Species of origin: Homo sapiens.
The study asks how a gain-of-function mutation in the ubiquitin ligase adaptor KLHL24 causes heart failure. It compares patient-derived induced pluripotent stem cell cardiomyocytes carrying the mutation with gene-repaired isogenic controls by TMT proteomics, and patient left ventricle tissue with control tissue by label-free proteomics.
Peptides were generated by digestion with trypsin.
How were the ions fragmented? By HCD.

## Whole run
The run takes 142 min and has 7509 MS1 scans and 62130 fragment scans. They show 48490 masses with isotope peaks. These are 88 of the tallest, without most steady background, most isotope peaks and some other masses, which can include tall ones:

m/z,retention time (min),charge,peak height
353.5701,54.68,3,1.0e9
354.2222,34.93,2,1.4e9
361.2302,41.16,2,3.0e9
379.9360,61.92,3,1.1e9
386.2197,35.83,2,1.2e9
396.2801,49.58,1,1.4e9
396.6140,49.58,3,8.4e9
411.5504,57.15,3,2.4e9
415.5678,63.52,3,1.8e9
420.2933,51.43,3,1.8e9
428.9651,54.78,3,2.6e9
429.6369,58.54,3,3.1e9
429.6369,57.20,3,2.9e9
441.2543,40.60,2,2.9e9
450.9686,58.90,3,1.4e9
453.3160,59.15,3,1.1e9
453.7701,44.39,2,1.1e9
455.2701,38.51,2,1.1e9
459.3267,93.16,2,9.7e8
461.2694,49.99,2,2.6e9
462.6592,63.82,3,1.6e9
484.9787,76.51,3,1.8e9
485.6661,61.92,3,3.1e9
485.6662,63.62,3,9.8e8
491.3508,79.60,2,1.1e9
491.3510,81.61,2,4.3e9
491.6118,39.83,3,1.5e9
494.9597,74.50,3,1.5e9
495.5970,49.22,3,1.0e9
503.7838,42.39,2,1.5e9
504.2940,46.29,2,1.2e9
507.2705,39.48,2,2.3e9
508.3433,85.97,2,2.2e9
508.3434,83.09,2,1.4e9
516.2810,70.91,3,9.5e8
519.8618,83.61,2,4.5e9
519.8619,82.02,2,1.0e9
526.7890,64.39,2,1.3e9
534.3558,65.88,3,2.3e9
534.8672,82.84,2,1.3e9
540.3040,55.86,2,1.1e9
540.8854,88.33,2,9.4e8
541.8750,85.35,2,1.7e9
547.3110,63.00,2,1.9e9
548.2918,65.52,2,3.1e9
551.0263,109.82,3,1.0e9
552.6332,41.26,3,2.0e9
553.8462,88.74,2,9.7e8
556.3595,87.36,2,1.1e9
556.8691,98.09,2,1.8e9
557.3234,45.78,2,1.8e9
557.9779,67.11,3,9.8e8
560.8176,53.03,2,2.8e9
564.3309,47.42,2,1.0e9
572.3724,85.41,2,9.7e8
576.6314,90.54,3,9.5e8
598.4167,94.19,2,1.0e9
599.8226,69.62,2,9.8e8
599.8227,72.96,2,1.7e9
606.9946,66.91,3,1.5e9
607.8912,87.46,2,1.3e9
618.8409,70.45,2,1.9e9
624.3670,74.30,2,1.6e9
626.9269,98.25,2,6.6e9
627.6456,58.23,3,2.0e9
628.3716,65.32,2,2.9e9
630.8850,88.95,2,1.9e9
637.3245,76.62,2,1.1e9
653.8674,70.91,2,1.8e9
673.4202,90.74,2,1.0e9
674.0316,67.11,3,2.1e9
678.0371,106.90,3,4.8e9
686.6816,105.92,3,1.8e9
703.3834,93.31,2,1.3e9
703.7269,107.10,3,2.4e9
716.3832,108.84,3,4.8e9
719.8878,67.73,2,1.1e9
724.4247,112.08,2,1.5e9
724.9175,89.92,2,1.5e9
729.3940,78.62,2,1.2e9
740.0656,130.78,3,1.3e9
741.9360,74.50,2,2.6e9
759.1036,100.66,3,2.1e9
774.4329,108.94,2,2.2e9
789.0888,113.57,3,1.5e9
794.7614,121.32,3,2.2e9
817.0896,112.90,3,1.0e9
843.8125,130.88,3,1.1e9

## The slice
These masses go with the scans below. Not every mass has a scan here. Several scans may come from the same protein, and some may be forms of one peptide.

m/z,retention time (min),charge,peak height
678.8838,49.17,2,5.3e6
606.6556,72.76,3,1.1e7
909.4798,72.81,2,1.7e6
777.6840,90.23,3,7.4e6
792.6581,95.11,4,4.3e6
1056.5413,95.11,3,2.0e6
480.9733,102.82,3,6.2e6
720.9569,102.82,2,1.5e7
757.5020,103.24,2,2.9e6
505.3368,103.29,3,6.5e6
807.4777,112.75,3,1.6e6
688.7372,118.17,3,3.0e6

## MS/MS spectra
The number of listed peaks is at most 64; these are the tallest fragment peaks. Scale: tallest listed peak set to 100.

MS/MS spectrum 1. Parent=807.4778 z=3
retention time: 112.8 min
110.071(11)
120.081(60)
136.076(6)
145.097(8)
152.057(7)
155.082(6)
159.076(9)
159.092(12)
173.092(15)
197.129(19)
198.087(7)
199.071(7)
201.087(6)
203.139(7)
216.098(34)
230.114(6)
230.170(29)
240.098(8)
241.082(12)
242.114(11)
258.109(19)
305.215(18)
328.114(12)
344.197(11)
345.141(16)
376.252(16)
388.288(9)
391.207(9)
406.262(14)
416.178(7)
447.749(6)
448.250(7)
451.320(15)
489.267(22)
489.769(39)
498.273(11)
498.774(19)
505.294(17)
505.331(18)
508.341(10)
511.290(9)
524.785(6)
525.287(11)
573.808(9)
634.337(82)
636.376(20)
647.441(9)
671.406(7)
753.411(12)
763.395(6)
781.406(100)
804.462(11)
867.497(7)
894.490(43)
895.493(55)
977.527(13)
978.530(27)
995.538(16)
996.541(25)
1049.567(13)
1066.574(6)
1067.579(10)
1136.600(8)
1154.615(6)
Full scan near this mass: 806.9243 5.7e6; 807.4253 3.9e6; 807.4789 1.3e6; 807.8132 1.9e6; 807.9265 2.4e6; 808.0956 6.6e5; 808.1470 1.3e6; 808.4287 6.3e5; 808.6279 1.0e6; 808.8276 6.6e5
Identified fragments:
136.076 immonium Y
159.092 immonium W
305.215 whole tag
406.262 b1
451.320 y1
505.331 b2
508.341 y2
636.376 b3
671.406 y3
804.462 b5
Sequence: [TMTpro]-TVMPAWVIDK[TMTpro]YGK[TMTpro] (prob. 90%)

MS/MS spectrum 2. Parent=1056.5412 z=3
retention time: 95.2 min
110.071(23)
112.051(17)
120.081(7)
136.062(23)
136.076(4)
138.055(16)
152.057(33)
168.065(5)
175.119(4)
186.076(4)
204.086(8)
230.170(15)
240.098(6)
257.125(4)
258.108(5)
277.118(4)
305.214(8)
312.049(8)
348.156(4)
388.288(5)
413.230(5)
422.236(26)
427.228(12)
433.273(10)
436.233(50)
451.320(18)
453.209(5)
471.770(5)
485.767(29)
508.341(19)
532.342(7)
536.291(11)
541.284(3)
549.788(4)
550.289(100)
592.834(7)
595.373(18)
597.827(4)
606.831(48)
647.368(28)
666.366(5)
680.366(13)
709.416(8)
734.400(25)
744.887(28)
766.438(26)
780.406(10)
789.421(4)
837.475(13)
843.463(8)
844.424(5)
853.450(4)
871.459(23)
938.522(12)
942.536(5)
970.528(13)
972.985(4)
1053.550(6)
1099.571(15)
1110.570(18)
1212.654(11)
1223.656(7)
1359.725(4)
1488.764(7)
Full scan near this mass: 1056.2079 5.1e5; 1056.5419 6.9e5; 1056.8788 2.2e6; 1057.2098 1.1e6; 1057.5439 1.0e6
Identified fragments:
110.071 immonium H
120.081 immonium F
240.098 internal-QE-H2O
257.125 internal-QQ
258.108 internal-QE
277.118 internal-FE
305.214 whole tag
348.156 internal-FEA
427.228 b5-H2O^2
433.273 b1
436.233 b5^2
451.320 y1
453.209 internal-SHVE
485.767 b6^2
508.341 y2
532.342 b2
541.284 b7-H2O^2
550.289 b7^2
595.373 y3
597.827 b8-H2O^2
606.831 b8^2
647.368 b3
680.366 b9^2
709.416 y4
734.400 b4
744.887 b10^2
766.438 y5
780.406 b11^2
837.475 y6
843.463 a5
853.450 b5-H2O
871.459 b5
938.522 y7
942.536 a6
970.528 b6
972.985 b14^2
1053.550 y8
1099.571 b7
1110.570 y9
1212.654 b8
1223.656 y10
1359.725 b9
1488.764 b10
Sequence: [TMTpro]-QVDSHVELFEAQQELGDTAGNSGK[TMTpro] (prob. 99%)

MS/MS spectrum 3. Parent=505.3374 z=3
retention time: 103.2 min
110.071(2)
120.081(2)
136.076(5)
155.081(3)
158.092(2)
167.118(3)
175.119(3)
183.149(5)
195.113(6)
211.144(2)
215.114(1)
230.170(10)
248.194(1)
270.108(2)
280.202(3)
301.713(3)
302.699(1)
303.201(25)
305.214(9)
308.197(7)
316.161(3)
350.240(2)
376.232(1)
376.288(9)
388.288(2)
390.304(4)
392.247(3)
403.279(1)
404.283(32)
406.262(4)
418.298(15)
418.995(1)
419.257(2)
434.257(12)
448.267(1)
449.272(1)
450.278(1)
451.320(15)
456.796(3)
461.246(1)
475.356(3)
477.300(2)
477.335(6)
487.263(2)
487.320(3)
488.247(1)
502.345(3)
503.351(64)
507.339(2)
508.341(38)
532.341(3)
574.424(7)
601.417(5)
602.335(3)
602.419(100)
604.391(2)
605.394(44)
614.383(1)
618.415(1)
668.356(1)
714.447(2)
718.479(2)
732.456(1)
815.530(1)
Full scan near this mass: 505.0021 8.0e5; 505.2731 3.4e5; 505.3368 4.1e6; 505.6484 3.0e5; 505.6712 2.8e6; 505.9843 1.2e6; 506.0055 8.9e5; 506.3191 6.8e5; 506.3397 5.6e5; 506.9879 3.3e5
Identified fragments:
155.081 internal-PG
167.118 internal-PP-CO
183.149 internal-PL-CO
195.113 internal-PP
211.144 internal-PL
303.201 y3^2
305.214 whole tag
308.197 internal-PPL
376.288 a1
404.283 b1
451.320 y1
456.796 y6^2
475.356 a2
503.351 b2
508.341 y2
574.424 a3
602.419 b3
605.394 y3
718.479 y4
815.530 y5
Sequence: [TMTpro]-VVVPPLPGK[TMTpro] (prob. 99%)

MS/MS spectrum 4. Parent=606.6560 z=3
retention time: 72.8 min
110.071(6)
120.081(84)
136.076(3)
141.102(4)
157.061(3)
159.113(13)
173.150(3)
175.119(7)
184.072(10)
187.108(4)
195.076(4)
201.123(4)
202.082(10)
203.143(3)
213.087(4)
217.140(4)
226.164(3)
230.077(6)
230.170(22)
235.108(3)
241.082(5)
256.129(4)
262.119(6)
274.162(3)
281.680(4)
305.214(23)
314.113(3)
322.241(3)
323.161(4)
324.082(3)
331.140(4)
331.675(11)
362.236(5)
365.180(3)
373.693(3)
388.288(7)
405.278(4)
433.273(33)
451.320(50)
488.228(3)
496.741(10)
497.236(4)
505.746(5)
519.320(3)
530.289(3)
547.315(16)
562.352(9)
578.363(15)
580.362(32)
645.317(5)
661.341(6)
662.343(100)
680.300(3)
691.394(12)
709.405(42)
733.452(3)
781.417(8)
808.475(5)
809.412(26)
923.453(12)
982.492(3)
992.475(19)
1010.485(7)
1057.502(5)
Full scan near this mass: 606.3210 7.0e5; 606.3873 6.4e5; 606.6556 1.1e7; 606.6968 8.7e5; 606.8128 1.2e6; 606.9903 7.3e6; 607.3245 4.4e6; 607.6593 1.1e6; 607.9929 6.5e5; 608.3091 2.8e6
Identified fragments:
120.081 immonium F
159.113 internal-SV-CO
184.072 internal-NS-H2O
187.108 internal-SV
202.082 internal-NS
226.164 y1^2
230.077 internal-ND
262.119 internal-FN
281.680 y2-H2O^2
305.214 whole tag
405.278 a1
433.273 b1
451.320 y1
519.320 a2
530.289 b2-NH3
547.315 b2
562.352 y2-H2O
580.362 y2
645.317 b3-NH3
662.343 b3
691.394 y3-H2O
709.405 y3
781.417 a4
808.475 y4
809.412 b4
923.453 b5
982.492 a6
992.475 b6-H2O
1010.485 b6
Sequence: [TMTpro]-QNDFNSVEEK[TMTpro] (prob. 99%)

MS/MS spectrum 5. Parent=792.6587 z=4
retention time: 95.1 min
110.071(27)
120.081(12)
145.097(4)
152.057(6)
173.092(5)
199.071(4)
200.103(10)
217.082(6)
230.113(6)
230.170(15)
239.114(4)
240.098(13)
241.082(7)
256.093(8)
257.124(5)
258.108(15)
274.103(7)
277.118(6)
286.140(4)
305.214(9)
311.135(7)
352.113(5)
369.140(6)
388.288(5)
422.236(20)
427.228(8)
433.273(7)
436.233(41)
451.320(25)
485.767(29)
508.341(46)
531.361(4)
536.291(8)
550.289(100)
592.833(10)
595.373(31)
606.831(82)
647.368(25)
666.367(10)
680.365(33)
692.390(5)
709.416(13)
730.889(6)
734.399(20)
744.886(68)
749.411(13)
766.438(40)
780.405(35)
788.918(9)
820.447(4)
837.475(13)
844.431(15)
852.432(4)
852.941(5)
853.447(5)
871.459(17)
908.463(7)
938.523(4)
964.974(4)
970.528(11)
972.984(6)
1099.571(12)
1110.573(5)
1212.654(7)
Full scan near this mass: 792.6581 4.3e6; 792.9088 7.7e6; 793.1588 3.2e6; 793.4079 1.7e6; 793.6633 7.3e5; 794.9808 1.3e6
The same neutral mass as scan 2, in a different charge state and at about the same time. Recurring here: scan 2's y1, y2, y3, y4, y5, y6, y7 and y9.
Identified fragments:
110.071 immonium H
120.081 immonium F
145.097 internal-TA-CO
173.092 internal-TA
199.071 internal-DT-H2O
200.103 internal-AQ
217.082 internal-DT
230.113 internal-TAG
240.098 internal-QE-H2O
256.093 internal-GDT-H2O
257.124 internal-QQ
258.108 internal-QE
274.103 internal-GDT
277.118 internal-FE
286.140 internal-LGD
305.214 whole tag
427.228 b5-H2O^2
433.273 b1
436.233 b5^2
451.320 y1
485.767 b6^2
508.341 y2
550.289 b7^2
595.373 y3
606.831 b8^2
647.368 b3
680.365 b9^2
692.390 y4-NH3
709.416 y4
734.399 b4
744.886 b10^2
749.411 y5-NH3
766.438 y5
780.405 b11^2
820.447 y6-NH3
837.475 y6
844.431 b12^2
853.447 b5-H2O
871.459 b5
908.463 b13^2
938.523 y7
970.528 b6
972.984 b14^2
1099.571 b7
1110.573 y9
1212.654 b8
Sequence: [TMTpro]-QVDSHVELFEAQQELGDTAGNSGK[TMTpro] (prob. 99%)

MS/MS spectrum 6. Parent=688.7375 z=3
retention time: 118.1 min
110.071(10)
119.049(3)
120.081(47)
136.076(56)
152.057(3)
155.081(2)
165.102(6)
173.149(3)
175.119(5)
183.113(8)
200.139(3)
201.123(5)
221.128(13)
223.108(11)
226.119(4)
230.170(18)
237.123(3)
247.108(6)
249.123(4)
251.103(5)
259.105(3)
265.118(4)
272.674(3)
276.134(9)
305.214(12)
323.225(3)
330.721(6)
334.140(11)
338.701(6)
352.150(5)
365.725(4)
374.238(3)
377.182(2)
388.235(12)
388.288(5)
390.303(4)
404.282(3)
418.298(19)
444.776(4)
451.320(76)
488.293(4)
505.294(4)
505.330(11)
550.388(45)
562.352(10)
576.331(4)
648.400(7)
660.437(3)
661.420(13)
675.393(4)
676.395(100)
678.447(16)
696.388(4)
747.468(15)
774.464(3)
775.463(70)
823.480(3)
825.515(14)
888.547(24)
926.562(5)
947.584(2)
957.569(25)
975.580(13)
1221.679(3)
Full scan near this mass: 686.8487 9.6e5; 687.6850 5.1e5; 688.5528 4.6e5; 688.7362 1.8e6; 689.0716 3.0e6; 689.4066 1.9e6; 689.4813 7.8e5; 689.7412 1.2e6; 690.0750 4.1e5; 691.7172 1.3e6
Identified fragments:
120.081 immonium F
136.076 immonium Y
183.113 internal-LS-H2O
201.123 internal-LS
221.128 internal-TF-CO
223.108 internal-SY-CO
237.123 internal-YT-CO
247.108 internal-YT-H2O
249.123 internal-TF
251.103 internal-SY
259.105 internal-SGN
265.118 internal-YT
276.134 internal-FQ
305.214 whole tag
334.140 internal-SYT-H2O
352.150 internal-SYT
377.182 internal-TFQ
390.303 a1
418.298 b1
451.320 y1
505.330 b2
550.388 y2
562.352 b3
648.400 a4
660.437 y3-H2O
661.420 y3-NH3
676.395 b4
678.447 y3
747.468 a5
775.463 b5
825.515 y4
888.547 b6
926.562 y5
947.584 a7
957.569 b7-H2O
975.580 b7
1221.679 b9-H2O
Sequence: [TMTpro]-LSGNVLSYTFQVK[TMTpro] (prob. 99%)

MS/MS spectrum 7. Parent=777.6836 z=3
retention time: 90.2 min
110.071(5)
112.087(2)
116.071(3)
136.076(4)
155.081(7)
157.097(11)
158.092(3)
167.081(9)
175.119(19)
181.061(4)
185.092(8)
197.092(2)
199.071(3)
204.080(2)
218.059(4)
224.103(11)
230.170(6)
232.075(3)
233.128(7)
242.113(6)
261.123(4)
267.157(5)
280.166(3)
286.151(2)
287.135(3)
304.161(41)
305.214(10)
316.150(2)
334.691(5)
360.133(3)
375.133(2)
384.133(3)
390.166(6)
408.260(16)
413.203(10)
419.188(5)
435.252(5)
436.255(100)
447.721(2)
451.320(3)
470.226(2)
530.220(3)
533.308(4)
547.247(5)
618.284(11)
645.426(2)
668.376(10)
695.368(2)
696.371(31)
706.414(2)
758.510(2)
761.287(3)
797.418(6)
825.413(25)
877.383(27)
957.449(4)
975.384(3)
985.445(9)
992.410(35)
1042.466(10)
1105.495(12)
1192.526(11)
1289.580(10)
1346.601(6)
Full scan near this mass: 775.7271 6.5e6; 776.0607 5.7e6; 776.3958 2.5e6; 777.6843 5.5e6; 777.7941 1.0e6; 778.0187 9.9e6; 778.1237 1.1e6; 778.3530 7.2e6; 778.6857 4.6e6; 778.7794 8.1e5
Identified fragments:
112.087 immonium R-NH3
136.076 immonium Y
155.081 internal-GP
157.097 internal-PS-CO
158.092 y1-NH3
167.081 internal-PS-H2O
175.119 y1
185.092 internal-PS
204.080 internal-C[Carbamidomethyl]A-CO
218.059 internal-C[Carbamidomethyl]G
224.103 internal-GPS-H2O
232.075 internal-C[Carbamidomethyl]A
233.128 internal-PY-CO
242.113 internal-GPS
261.123 internal-PY
286.151 y2-H2O
287.135 y2-NH3
304.161 y2
305.214 whole tag
316.150 internal-SLD
360.133 internal-C[Carbamidomethyl]AQ
375.133 internal-DVC[Carbamidomethyl]
390.166 internal-PYE
408.260 a1
413.203 internal-PSLD
419.188 y3
436.255 b1
530.220 y4-NH3
533.308 b2
547.247 y4
618.284 y5
668.376 a3
696.371 b3
761.287 y6-NH3
797.418 a4
825.413 b4
877.383 y7
957.449 a5
975.384 y8-NH3
985.445 b5
992.410 y8
1042.466 b6
1105.495 y9
1192.526 y10
1289.580 y11
1346.601 y12
Sequence: [TMTpro]-MPYEC[Carbamidomethyl]GPSLDVC[Carbamidomethyl]AQDER (prob. 99%)

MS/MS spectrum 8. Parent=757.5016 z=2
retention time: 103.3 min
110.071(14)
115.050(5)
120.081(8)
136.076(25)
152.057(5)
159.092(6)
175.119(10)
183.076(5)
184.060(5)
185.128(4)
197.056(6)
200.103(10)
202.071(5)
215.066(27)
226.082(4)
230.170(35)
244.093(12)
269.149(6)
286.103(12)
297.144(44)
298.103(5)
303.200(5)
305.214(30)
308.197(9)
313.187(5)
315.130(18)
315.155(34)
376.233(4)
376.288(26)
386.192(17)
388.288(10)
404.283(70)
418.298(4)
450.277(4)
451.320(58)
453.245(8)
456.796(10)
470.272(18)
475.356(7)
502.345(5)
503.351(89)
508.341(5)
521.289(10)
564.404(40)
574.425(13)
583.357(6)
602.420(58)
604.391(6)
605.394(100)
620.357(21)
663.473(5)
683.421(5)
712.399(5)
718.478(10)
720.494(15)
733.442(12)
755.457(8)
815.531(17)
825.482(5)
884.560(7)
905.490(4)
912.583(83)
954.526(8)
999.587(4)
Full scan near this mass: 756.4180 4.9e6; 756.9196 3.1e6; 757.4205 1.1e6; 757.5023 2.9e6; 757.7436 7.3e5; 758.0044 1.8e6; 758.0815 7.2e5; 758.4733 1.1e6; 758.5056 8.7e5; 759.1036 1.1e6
Same neutral mass as scan 3, in a different charge state and at about the same time. The peaks in common include scan 3's b2, b3, y1, y2, y3, y4, y5 and y6^2.
Identified fragments:
305.214 whole tag
308.197 internal-PPL
376.288 a1
404.283 b1
451.320 y1
456.796 y6^2
475.356 a2
503.351 b2
508.341 y2
574.425 a3
602.420 b3
605.394 y3
718.478 y4
815.531 y5
912.583 y6
Sequence: [TMTpro]-VVVPPLPGK[TMTpro] (prob. 99%)
Another precursor seems to contribute: [TMTpro]-SEVIGDGNQIEIEIPPTR, charge 3, m/z 757.74; its peaks: y1 175.119, y4 470.272, b2 521.289, y5 583.357, b3 620.357, y6 712.399, b4 733.442, y7 825.482, b6 905.490, y8 954.526

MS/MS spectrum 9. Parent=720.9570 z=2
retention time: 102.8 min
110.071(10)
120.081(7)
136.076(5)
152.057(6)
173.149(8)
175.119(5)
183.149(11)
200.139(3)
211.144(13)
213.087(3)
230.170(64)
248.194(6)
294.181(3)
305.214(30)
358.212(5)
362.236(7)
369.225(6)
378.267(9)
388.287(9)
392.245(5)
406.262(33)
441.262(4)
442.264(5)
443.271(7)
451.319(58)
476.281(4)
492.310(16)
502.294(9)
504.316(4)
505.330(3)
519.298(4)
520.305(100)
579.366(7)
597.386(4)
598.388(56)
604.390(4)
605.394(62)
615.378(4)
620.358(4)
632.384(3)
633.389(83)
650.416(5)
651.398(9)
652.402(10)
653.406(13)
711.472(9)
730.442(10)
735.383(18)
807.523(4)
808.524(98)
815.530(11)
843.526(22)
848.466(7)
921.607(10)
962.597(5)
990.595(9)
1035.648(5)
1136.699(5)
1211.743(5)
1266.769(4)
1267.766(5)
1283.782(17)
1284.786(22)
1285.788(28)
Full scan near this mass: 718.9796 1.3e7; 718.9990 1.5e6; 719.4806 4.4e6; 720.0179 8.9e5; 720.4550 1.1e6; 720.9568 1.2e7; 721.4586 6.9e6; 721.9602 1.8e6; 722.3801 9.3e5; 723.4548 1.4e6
Identified fragments:
120.081 immonium F
183.149 internal-LP-CO
211.144 internal-LP
305.214 whole tag
358.212 internal-PIF
378.267 a1
406.262 b1
451.319 y1
492.310 a2
502.294 b2-H2O
520.305 b2
598.388 y2
605.394 a3
615.378 b3-H2O
633.389 b3
711.472 y3
730.442 b4
808.524 y4
815.530 a5
843.526 b5
921.607 y5
962.597 a6
990.595 b6
1035.648 y6
Sequence: [TMTpro]-TNLPIFK[TMTpro] (prob. 99%)

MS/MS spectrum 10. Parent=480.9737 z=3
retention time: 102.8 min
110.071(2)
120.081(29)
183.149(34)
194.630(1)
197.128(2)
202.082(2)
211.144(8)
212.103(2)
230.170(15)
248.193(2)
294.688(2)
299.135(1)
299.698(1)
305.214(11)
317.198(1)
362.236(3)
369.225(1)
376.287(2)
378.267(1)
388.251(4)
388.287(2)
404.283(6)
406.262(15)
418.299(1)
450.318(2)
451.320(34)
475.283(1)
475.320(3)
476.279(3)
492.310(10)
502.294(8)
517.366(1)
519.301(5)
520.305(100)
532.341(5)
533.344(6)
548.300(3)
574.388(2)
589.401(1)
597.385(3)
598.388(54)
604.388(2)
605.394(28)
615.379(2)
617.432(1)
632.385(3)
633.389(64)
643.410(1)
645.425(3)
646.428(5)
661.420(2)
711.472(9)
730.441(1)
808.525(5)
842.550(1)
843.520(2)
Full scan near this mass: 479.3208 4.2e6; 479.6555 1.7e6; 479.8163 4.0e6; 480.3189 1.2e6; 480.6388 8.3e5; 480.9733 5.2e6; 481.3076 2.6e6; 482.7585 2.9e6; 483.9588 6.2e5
The same neutral mass as scan 9, in a different charge state and at about the same time. Recurring here: that scan's b2, b3, b4, b5, y1, y2, y3 and y4.
Identified fragments:
120.081 immonium F
183.149 internal-LP-CO
211.144 internal-LP
299.698 y2^2
305.214 whole tag
378.267 a1
406.262 b1
451.320 y1
492.310 a2
502.294 b2-H2O
520.305 b2
598.388 y2
605.394 a3
615.379 b3-H2O
633.389 b3
711.472 y3
730.441 b4
808.525 y4
843.520 b5
Sequence: [TMTpro]-TNLPIFK[TMTpro] (prob. 99%)

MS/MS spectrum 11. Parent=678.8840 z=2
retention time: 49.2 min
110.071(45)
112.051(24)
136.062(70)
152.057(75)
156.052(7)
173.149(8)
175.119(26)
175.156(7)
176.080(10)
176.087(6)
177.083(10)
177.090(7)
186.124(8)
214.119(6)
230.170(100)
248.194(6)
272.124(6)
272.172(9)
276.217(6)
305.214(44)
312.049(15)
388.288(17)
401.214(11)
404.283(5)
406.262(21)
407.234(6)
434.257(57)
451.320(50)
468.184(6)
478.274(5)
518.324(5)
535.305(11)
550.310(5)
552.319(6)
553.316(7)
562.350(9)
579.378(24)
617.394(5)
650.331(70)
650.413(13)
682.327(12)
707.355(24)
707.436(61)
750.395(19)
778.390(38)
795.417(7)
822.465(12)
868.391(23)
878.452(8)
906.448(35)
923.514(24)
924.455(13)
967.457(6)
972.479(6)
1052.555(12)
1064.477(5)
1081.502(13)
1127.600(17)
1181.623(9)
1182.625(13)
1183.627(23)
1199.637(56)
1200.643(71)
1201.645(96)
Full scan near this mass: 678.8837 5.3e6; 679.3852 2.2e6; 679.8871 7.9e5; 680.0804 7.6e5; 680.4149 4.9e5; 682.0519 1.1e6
Identified fragments:
305.214 whole tag
406.262 a1
434.257 b1
451.320 y1
535.305 b2
562.350 y2-NH3
579.378 y2
650.331 b3
650.413 y3
707.355 b4
707.436 y4
750.395 a5
778.390 b5
822.465 y5
878.452 a6
906.448 b6
923.514 y6
Sequence: [TMTpro]-ETDGAQK[TMTpro] (prob. 99%)

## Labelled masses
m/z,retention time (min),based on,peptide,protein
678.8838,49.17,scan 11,[TMTpro]-ETDGAQK[TMTpro],ING1
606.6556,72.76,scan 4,[TMTpro]-QNDFNSVEEK[TMTpro],C7
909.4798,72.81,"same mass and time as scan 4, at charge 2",[TMTpro]-QNDFNSVEEK[TMTpro],C7
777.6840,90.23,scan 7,[TMTpro]-MPYEC[Carbamidomethyl]GPSLDVC[Carbamidomethyl]AQDER,C7
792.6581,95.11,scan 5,[TMTpro]-QVDSHVELFEAQQELGDTAGNSGK[TMTpro],ING1
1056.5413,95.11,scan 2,[TMTpro]-QVDSHVELFEAQQELGDTAGNSGK[TMTpro],ING1
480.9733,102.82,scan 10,[TMTpro]-TNLPIFK[TMTpro],SNX3 (or a close relative)
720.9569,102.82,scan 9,[TMTpro]-TNLPIFK[TMTpro],SNX3 (or a close relative)
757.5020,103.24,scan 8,[TMTpro]-VVVPPLPGK[TMTpro],SNX3
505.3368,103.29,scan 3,[TMTpro]-VVVPPLPGK[TMTpro],SNX3
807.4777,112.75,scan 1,[TMTpro]-TVMPAWVIDK[TMTpro]YGK[TMTpro],RTN4IP1
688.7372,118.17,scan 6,[TMTpro]-LSGNVLSYTFQVK[TMTpro],C7

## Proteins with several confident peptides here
- Scans 2, 5 and 11: 2 peptides of Inhibitor of growth protein 1 (ING1, Q9UK53). These scans cover residues 204-210 and 248-271 of its 422 residues.
- Scans 3, 8, 9 and 10: 2 peptides of Sorting nexin-3 (SNX3, O60493). These scans cover residues 55-61 and 87-95 of its 162 residues. 1 of the peptides could also come from a close relative.
- Scans 4, 6 and 7: 3 peptides of Complement component C7 (C7, P10643). These scans cover residues 179-191, 326-335 and 717-733 of its 843 residues.